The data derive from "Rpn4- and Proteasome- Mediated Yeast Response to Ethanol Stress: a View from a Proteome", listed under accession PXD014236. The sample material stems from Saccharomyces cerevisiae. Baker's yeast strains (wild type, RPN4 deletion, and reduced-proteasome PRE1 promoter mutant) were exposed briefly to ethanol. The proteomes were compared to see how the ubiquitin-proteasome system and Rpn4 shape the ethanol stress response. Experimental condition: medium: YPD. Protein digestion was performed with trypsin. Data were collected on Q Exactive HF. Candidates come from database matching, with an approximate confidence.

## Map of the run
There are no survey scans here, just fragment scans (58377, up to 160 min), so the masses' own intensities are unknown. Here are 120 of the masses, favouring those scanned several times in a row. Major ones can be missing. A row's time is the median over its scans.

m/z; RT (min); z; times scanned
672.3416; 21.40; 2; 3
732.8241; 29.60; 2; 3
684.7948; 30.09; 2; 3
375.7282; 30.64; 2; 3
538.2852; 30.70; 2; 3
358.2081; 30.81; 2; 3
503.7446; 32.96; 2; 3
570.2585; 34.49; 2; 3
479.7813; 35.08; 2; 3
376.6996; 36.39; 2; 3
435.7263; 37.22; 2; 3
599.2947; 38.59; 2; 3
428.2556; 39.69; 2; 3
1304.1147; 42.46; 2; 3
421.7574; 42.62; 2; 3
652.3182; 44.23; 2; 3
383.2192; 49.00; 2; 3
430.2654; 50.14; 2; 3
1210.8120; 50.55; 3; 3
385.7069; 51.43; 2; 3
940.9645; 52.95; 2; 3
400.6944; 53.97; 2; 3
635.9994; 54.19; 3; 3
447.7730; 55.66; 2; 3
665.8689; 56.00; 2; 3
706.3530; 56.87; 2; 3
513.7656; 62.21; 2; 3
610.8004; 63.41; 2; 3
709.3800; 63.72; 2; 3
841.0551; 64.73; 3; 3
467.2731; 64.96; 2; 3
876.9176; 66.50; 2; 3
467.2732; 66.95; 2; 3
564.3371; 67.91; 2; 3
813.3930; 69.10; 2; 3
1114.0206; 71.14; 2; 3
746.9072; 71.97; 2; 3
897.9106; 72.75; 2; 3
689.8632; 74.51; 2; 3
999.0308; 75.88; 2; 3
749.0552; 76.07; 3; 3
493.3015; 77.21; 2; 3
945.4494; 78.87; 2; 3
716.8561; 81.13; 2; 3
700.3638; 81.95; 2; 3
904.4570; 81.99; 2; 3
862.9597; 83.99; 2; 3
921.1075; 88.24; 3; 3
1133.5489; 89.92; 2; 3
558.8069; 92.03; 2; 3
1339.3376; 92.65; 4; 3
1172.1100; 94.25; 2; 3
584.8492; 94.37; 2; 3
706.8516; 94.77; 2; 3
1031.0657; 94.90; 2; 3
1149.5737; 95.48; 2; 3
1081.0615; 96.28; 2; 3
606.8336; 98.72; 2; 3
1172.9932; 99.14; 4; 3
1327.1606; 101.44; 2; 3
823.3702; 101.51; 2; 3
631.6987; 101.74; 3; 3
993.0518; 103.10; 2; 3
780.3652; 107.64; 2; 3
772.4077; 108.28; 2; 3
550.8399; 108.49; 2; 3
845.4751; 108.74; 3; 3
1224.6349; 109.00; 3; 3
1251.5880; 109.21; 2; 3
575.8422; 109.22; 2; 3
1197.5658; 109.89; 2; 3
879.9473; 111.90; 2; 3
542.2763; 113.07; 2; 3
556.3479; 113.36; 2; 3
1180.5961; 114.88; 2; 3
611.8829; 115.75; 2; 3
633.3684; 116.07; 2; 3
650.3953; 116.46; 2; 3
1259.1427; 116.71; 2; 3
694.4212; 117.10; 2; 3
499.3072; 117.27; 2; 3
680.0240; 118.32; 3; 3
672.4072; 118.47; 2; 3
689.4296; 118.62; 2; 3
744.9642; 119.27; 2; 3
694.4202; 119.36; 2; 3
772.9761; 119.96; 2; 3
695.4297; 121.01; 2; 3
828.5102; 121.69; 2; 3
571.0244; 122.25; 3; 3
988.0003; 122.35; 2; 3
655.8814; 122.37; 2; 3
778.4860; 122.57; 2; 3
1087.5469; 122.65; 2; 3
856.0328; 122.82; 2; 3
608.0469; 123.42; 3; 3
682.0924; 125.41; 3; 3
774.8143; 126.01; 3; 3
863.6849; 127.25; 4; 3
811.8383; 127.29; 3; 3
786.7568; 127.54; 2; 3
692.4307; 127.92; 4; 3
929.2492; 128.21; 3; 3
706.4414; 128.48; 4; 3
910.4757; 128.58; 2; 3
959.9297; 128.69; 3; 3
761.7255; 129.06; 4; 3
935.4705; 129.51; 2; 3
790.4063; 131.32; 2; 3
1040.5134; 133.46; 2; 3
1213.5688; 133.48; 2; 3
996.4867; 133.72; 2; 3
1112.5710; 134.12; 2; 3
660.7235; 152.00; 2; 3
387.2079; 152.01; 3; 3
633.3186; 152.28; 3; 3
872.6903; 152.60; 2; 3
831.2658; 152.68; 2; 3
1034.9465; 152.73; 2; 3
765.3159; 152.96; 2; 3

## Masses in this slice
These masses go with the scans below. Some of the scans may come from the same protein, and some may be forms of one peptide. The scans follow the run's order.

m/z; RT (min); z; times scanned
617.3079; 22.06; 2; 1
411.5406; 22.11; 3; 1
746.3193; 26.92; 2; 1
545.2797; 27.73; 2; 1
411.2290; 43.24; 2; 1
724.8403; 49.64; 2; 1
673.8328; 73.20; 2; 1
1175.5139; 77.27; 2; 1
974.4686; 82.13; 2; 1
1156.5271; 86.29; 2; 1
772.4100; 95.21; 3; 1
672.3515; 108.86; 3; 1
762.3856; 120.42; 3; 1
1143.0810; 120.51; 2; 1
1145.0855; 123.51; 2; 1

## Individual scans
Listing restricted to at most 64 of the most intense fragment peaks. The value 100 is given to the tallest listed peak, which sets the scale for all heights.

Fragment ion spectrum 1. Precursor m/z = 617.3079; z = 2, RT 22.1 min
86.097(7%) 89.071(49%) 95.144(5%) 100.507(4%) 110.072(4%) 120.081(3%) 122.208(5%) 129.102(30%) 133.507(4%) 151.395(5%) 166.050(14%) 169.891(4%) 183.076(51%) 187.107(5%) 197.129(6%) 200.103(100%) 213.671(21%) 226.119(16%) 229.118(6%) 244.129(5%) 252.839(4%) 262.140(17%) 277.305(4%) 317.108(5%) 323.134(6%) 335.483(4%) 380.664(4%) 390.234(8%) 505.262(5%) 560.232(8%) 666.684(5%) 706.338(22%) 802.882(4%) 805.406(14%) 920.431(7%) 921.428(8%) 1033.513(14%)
What each peak is: 262.140 = y2, 390.234 = y3, 505.262 = y4, 706.338 = y6, 805.406 = y7, 920.431 = y8, 1033.513 = y9, 200.103 = b2, 129.102 = y1-H2O, 244.129 = y2-H2O, 183.076 = b2-NH3, 187.107 = int. VS, 229.118 = int. LD, 317.108 = int. SND, 86.097 = imm(L/I), 921.428 = y8 isotope
Putative peptide: AQLDVSNDKDK isolated at M+1
Probability: 0.99
From: Protein PSP2 (PSP2, P50109)

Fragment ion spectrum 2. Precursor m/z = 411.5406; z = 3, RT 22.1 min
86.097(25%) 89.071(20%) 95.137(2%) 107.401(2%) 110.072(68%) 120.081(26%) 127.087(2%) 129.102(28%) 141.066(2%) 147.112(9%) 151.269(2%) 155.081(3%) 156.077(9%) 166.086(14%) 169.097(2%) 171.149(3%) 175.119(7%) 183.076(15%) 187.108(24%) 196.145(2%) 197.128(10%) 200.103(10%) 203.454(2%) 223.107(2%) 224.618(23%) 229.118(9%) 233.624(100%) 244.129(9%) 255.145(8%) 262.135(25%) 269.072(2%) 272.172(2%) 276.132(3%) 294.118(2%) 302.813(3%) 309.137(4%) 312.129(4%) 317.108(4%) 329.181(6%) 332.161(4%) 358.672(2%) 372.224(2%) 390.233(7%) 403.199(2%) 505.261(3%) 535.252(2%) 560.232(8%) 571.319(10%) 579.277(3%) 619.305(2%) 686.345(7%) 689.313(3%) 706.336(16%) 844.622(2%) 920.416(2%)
What each peak is: 147.112 = y1, 262.135 = y2, 390.233 = y3, 505.261 = y4, 619.305 = y5, 706.336 = y6, 403.199 = y7++, 200.103 = b2, 129.102 = y1-H2O, 244.129 = y2-H2O, 372.224 = y3-H2O, 187.108 = y3-NH3++, 689.313 = y6-NH3, 183.076 = b2-NH3, 317.108 = int. SND, 86.097 = imm(L/I)
Putative peptide: AQLDVSNDKDK
Probability: 0.99
From: Protein PSP2 (PSP2, P50109)

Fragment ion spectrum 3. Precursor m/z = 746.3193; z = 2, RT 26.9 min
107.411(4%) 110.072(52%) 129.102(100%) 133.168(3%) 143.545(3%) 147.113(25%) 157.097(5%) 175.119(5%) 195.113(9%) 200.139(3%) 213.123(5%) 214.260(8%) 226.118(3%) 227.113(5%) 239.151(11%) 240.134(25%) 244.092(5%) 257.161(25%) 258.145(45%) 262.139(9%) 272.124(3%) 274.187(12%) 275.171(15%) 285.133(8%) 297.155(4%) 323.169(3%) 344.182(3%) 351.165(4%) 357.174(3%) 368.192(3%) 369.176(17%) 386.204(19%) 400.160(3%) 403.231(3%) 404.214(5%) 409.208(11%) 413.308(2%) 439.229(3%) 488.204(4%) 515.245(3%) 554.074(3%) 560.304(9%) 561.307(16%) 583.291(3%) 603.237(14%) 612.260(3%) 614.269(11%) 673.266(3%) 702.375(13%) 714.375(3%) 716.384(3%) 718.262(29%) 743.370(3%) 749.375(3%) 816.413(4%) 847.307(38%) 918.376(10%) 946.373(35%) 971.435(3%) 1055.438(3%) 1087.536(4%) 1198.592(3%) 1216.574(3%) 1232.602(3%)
What each peak is: 147.113 = y1, 262.139 = y2, 409.208 = y3, 488.204 = b4, 603.237 = b5, 718.262 = b6, 847.307 = b7, 946.373 = b8, 673.266 = b11++, 129.102 = y1-H2O, 227.113 = b2-NH3, 918.376 = a8, 400.160 = int. HFD, 110.072 = imm(H)
Putative peptide: SREDDDEVHFDK
Probability: 0.99
From: ATP-dependent RNA helicase MSS116, mitochondrial (MSS116, P15424)

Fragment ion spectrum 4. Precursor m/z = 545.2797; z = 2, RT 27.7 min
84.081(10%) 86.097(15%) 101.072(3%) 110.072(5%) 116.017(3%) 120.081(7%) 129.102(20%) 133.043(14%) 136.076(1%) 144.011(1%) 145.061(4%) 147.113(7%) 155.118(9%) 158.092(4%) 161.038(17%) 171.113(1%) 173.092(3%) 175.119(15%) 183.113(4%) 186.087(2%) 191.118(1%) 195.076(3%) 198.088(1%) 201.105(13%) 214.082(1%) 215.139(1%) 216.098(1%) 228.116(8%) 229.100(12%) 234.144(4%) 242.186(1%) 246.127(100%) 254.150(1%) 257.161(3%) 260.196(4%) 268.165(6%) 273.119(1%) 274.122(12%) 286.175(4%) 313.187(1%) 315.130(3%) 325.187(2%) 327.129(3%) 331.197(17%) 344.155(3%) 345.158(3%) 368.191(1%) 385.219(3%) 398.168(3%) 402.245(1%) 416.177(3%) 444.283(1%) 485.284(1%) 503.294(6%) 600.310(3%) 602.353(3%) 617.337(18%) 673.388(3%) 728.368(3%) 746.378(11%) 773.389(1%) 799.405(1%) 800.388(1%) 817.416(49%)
What each peak is: 147.113 = y1, 234.144 = y2, 331.197 = y3, 444.283 = y4, 602.353 = y6, 673.388 = y7, 145.061 = b2, 129.102 = y1-H2O, 313.187 = y3-H2O, 214.082 = b3-H2O, 84.081 = imm(K-NH3), 86.097 = imm(L/I)
Putative peptide: SGSNAAASLPSK
Probability: 0.90
From: DNA-directed RNA polymerase III subunit RPC3 (RPC82, P32349)
Apparently also in the isolation window: C(cam)IAENTQVR/2 at m/z 545.77, with 175.119 = y1, 274.122 = b2, 345.158 = b3, 402.245 = y3, 503.294 = y4, 617.337 = y5, 746.378 = y6, 817.416 = y7

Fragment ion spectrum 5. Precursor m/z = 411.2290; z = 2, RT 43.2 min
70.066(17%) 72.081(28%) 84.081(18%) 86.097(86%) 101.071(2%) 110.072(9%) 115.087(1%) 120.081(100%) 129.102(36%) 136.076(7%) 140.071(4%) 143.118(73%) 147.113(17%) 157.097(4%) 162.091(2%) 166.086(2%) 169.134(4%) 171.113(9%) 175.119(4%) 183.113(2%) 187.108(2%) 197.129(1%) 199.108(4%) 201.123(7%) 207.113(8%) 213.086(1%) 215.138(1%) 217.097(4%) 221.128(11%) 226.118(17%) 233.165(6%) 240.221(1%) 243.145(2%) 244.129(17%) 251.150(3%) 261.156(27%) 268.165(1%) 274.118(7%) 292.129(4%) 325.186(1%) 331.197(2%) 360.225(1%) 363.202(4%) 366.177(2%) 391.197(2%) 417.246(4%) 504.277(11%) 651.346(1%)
What each peak is: 147.113 = y1, 261.156 = y2, 360.225 = y3, 417.246 = y4, 504.277 = y5, 651.346 = y6, 171.113 = b2, 129.102 = y1-H2O, 243.145 = y2-H2O, 244.129 = y2-NH3, 143.118 = a2, 157.097 = int. GV, 274.118 = int. FSG-H2O, 292.129 = int. FSG, 391.197 = int. FSGV, 72.081 = imm(V), 84.081 = imm(K-NH3), 86.097 = imm(L/I), 120.081 = imm(F)
Putative peptide: GLFSGVNK
Probability: 0.99
From: Uncharacterized membrane protein YML131W (YML131W, Q03102)

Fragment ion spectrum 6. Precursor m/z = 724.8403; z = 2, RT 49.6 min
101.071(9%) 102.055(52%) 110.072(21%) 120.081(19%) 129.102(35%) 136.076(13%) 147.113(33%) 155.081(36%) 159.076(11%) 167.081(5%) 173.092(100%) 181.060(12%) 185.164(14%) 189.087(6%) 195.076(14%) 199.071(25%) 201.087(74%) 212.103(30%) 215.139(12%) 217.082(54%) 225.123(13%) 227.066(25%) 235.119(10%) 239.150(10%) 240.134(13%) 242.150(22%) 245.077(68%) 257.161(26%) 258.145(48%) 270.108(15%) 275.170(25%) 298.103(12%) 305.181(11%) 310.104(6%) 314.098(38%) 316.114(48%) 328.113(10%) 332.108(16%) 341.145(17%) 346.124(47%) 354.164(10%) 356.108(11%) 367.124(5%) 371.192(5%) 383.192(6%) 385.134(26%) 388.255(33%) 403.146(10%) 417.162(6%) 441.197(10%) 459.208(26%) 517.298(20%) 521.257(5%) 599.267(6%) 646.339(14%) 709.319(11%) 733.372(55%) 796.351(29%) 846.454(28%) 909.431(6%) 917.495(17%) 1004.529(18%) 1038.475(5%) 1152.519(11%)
What each peak is: 147.113 = y1, 275.170 = y2, 388.255 = y3, 517.298 = y4, 646.339 = y5, 733.372 = y6, 846.454 = y7, 917.495 = y8, 1004.529 = y9, 201.087 = b2, 316.114 = b3, 129.102 = y1-H2O, 257.161 = y2-H2O, 258.145 = y2-NH3, 298.103 = b3-H2O, 173.092 = a2, 314.098 = int. DES-H2O, 328.113 = int. SEE-H2O, 332.108 = int. DES, 346.124 = int. SEE, 371.192 = int. ELQ, 403.146 = int. DESA, 459.208 = int. LSEE, 101.071 = imm(Q), 102.055 = imm(E)
Putative peptide: AEDESALSEELQK
Probability: 0.99
From: U3 small nucleolar RNA-associated protein MPP10 (MPP10, P47083)

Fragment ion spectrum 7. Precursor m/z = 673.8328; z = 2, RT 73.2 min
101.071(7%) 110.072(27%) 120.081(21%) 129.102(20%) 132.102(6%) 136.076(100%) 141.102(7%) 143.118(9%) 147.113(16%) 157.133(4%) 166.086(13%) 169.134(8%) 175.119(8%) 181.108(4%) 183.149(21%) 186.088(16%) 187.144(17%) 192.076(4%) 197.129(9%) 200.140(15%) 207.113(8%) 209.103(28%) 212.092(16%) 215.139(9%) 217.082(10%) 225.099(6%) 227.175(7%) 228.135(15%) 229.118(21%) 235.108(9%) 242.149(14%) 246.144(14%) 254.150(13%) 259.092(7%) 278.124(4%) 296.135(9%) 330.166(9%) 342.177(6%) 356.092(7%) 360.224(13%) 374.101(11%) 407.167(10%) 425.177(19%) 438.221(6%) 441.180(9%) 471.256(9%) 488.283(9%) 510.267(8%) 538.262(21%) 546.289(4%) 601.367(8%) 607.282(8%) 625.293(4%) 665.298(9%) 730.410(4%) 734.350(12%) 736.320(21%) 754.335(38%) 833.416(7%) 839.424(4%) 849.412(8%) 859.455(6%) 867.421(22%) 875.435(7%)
What each peak is: 132.102 = y1, 246.144 = y2, 209.103 = b2, 296.135 = b3, 425.177 = b4, 538.262 = b5, 625.293 = b6, 754.335 = b7, 867.421 = b8, 228.135 = y2-H2O, 229.118 = y2-NH3, 278.124 = b3-H2O, 407.167 = b4-H2O, 607.282 = b6-H2O, 736.320 = b7-H2O, 849.412 = b8-H2O, 181.108 = a2, 510.267 = a5, 839.424 = a8, 186.088 = int. AN, 207.113 = int. YA-CO, 217.082 = int. SE, 225.099 = int. HS, 235.108 = int. YA, 330.166 = int. SEI, 110.072 = imm(H), 136.076 = imm(Y)
Putative peptide: AHSEISELYANL
Probability: 0.99
From: U3 small nucleolar RNA-associated protein MPP10 (MPP10, P47083)

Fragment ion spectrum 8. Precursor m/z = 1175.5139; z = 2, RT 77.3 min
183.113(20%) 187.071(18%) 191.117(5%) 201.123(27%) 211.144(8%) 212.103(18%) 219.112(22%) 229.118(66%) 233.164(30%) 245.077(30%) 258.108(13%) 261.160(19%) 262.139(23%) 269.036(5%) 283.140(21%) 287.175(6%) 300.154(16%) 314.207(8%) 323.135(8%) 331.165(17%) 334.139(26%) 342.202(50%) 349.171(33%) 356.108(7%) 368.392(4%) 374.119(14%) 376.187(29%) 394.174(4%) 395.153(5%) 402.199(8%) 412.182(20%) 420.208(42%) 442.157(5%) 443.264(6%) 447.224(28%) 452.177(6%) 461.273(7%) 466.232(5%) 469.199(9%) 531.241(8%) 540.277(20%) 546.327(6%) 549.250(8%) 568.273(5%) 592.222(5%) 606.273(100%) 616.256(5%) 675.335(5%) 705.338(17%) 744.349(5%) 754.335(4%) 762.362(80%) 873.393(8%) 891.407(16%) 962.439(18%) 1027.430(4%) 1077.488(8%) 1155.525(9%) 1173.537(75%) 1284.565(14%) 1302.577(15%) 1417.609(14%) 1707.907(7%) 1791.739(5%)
What each peak is: 262.139 = y2, 349.171 = y3, 420.208 = y4, 549.250 = y5, 606.273 = y6, 705.338 = y7, 762.362 = y8, 891.407 = y9, 962.439 = y10, 1173.537 = y12, 1302.577 = y13, 1417.609 = y14, 229.118 = b2, 342.202 = b3, 675.335 = b6, 331.165 = y3-H2O, 402.199 = y4-H2O, 531.241 = y5-H2O, 744.349 = y8-H2O, 873.393 = y9-H2O, 1155.525 = y12-H2O, 1284.565 = y13-H2O, 201.123 = a2, 314.207 = a3, 187.071 = int. AD, 191.117 = int. FA-CO, 212.103 = int. PN, 219.112 = int. FA, 233.164 = int. LF-CO, 245.077 = int. DE, 258.108 = int. AEG, 261.160 = int. LF, 283.140 = int. PNA, 334.139 = int. FAD, 356.108 = int. DEE-H2O, 374.119 = int. DEE, 376.187 = int. DLF, 412.182 = int. EPNA, 447.224 = int. DLFA, 568.273 = int. PNAEGV
Putative peptide: LDLFADEEDEPNAEGVGEASDK
Probability: 0.99
From: U3 small nucleolar RNA-associated protein MPP10 (MPP10, P47083)

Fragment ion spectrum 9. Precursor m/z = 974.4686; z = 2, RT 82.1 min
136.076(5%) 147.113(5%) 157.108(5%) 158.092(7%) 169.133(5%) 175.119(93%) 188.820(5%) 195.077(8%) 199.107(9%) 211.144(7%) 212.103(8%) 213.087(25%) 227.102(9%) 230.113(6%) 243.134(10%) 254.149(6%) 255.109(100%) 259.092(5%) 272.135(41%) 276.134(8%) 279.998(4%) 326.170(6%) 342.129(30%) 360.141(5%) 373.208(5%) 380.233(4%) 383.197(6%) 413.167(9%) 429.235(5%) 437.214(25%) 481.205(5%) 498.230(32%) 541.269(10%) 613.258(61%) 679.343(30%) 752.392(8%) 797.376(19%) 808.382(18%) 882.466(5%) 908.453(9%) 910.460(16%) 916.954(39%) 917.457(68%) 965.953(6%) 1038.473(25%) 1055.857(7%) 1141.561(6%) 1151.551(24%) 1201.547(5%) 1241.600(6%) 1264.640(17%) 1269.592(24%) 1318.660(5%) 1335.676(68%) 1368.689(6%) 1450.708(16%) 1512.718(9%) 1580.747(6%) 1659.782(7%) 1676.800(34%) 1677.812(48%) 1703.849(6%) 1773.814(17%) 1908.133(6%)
What each peak is: 175.119 = y1, 437.214 = y3, 679.343 = y5, 808.382 = y6, 1038.473 = y8, 1151.551 = y9, 1264.640 = y10, 1335.676 = y11, 1450.708 = y12, 1676.800 = y14, 916.954 = y15++, 272.135 = b2, 498.230 = b4, 613.258 = b5, 797.376 = b7, 910.460 = b8, 1269.592 = b11, 1773.814 = b15, 157.108 = y1-H2O, 158.092 = y1-NH3, 1318.660 = y11-NH3, 1659.782 = y14-NH3, 255.109 = b2-NH3, 481.205 = b4-NH3, 882.466 = a8, 1241.600 = a11, 965.953 = precursor-NH3++, 199.107 = int. PE-CO, 227.102 = int. PE, 243.134 = int. EL, 259.092 = int. EE, 342.129 = int. PED, 360.141 = int. TEE, 413.167 = int. PEDA, 917.457 = y15++ isotope, 1677.812 = y14 isotope
Putative peptide: DRPEDALLTEELEFDR
Probability: 0.99
From: U3 small nucleolar RNA-associated protein MPP10 (MPP10, P47083)

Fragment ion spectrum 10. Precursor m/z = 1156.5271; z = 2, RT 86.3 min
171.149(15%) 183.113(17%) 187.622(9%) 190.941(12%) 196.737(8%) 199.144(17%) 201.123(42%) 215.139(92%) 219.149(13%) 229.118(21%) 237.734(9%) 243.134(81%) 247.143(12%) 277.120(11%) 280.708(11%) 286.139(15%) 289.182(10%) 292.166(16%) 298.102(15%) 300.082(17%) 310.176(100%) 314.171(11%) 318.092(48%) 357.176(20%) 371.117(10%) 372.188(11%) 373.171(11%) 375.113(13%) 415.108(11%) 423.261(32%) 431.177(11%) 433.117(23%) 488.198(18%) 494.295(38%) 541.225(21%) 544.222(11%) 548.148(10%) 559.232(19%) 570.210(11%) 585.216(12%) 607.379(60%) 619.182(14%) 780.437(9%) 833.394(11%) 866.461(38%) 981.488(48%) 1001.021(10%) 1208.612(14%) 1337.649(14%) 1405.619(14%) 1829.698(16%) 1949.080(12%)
What each peak is: 310.176 = y2, 423.261 = y3, 494.295 = y4, 607.379 = y5, 866.461 = y8, 981.488 = y9, 1208.612 = y11, 1337.649 = y12, 243.134 = b2, 314.171 = b3, 544.222 = b5, 292.166 = y2-H2O, 215.139 = a2, 201.123 = int. DL-CO, 229.118 = int. DL, 286.139 = int. GDL, 300.082 = int. DDS-H2O, 318.092 = int. DDS, 357.176 = int. LEN, 373.171 = int. IDSG, 375.113 = int. DSGD, 431.177 = int. SDDL, 433.117 = int. DDSD
Putative peptide: LEADDSDDLENIDSGDLALYK isolated at M+1
Probability: 0.99
From: Translation machinery-associated protein 17 (TMA17, Q12513)

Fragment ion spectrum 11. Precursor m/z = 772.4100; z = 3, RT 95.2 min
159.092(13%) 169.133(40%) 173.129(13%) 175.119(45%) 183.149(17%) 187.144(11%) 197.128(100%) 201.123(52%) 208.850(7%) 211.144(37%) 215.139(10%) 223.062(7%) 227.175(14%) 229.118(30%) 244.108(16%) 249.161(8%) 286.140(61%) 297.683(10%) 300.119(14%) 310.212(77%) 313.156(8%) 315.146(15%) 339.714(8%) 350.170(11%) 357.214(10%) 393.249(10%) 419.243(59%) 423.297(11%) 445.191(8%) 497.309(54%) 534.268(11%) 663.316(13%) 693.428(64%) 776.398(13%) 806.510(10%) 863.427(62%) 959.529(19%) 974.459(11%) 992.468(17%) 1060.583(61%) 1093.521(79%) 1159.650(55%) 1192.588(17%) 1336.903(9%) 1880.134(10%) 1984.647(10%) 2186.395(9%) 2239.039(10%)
What each peak is: 175.119 = y1, 419.243 = y3, 534.268 = y4, 663.316 = y5, 776.398 = y6, 863.427 = y7, 992.468 = y8, 1093.521 = y9, 1192.588 = y10, 497.309 = b5, 249.161 = b5++, 297.683 = b6++, 693.428 = b7, 806.510 = b8, 974.459 = y8-H2O, 310.212 = int. PVI, 393.249 = int. PVPV, 445.191 = int. SLED
Putative peptide: TAKPVPVITSEVTESLEDMIR
Probability: 0.99
From: U3 small nucleolar RNA-associated protein MPP10 (MPP10, P47083)

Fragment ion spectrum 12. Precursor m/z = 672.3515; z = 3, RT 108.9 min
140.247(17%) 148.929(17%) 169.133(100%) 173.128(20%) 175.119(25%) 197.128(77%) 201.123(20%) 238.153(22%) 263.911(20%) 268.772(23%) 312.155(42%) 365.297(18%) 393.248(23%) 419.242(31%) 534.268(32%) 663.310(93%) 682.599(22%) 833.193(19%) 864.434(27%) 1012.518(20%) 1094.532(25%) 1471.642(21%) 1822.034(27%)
Compared with scan 11, this peptide measures about 300.18 Da lighter. The peaks in common include that scan's y1, y3, y4 and y5. Moved by the same mass: scan 11's b5 to 197.128 (b2 here), b7 to 393.248 (b4 here).
What each peak is: 175.119 = y1, 419.242 = y3, 534.268 = y4, 663.310 = y5, 197.128 = b2, 393.248 = b4, 169.133 = a2, 173.128 = int. VT-CO, 201.123 = int. VT
Putative peptide: PVPVITSEVTESLEDMIR
Probability: 0.90
From: U3 small nucleolar RNA-associated protein MPP10 (MPP10, P47083)

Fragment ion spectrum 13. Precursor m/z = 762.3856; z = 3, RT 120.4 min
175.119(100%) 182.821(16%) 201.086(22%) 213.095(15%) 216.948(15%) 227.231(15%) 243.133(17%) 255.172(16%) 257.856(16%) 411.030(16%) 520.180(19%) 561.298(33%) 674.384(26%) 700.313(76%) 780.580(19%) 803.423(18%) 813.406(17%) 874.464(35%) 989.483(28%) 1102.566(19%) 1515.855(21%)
What each peak is: 175.119 = y1, 561.298 = y5, 674.384 = y6, 803.423 = y7, 874.464 = y8, 989.483 = y9, 1102.566 = y10, 201.086 = int. AE, 243.133 = int. EI
Putative peptide: AVPGSITEDIAEIDAELSALDR
Probability: 0.90
From: Conserved oligomeric Golgi complex subunit 8 (COG8, Q04632)

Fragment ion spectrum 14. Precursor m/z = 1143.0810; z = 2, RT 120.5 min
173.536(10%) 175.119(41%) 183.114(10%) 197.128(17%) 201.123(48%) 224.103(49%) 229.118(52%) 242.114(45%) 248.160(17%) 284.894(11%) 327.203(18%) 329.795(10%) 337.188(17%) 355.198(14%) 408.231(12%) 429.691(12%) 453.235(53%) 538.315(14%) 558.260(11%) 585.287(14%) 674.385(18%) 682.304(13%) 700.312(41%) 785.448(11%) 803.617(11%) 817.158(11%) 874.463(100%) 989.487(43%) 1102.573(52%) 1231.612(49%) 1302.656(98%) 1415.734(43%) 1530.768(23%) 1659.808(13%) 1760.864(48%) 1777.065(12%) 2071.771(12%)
Same neutral mass as scan 13, at another charge and at about the same time. Recurring here: that scan's y1, y6, y8, y9 and y10.
What each peak is: 175.119 = y1, 674.385 = y6, 874.463 = y8, 989.487 = y9, 1102.573 = y10, 1231.612 = y11, 1302.656 = y12, 1415.734 = y13, 1530.768 = y14, 1659.808 = y15, 1760.864 = y16, 183.114 = int. SI-H2O, 197.128 = int. VP, 201.123 = int. SI, 224.103 = int. PGS-H2O, 229.118 = int. DI, 242.114 = int. PGS, 355.198 = int. PGSI, 585.287 = int. PGSITE
Putative peptide: AVPGSITEDIAEIDAELSALDR
Probability: 0.98
From: Conserved oligomeric Golgi complex subunit 8 (COG8, Q04632)

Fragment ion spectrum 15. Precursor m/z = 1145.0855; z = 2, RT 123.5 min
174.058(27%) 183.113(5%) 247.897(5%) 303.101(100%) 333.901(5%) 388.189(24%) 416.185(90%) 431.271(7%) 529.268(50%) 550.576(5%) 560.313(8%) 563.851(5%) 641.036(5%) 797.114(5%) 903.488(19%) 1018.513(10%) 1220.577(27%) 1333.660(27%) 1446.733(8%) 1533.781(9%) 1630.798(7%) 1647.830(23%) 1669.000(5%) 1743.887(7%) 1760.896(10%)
What each peak is: 431.271 = y3, 560.313 = y4, 903.488 = y7, 1018.513 = y8, 1220.577 = y10, 1333.660 = y11, 1446.733 = y12, 1533.781 = y13, 1647.830 = y14, 1760.896 = y15, 174.058 = b1, 303.101 = b2, 416.185 = b3, 529.268 = b4, 1630.798 = y14-NH3, 1743.887 = y15-NH3, 388.189 = a3
Putative peptide: (ac)-MELILNSLISDDLTEEQKR
Probability: 0.99
From: Conserved oligomeric Golgi complex subunit 8 (COG8, Q04632)

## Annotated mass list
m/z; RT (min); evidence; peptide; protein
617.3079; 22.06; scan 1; AQLDVSNDKDK isolated at M+1; PSP2
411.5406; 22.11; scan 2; AQLDVSNDKDK; PSP2
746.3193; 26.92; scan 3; SREDDDEVHFDK; MSS116
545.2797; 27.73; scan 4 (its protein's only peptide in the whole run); SGSNAAASLPSK; RPC82 (rests on one peptide)
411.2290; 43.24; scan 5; GLFSGVNK; YML131W
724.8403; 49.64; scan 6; AEDESALSEELQK; MPP10
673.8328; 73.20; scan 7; AHSEISELYANL; MPP10
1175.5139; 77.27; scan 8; LDLFADEEDEPNAEGVGEASDK; MPP10
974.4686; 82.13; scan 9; DRPEDALLTEELEFDR; MPP10
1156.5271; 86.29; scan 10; LEADDSDDLENIDSGDLALYK isolated at M+1; TMA17
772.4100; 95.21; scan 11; TAKPVPVITSEVTESLEDMIR; MPP10
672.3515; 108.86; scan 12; PVPVITSEVTESLEDMIR; MPP10
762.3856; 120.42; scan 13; AVPGSITEDIAEIDAELSALDR; COG8
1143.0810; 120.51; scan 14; AVPGSITEDIAEIDAELSALDR; COG8
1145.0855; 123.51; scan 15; (ac)-MELILNSLISDDLTEEQKR; COG8

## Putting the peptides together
- Scans 6, 7, 8, 9, 11 and 12: 6 peptides of U3 small nucleolar RNA-associated protein MPP10 (MPP10, P47083). These scans cover residues 274-295, 334-370 and 420-444 of its 593 residues.
- Scans 13, 14 and 15: 2 peptides of Conserved oligomeric Golgi complex subunit 8 (COG8, Q04632). These scans cover residues 1-19 and 44-65 of its 607 residues.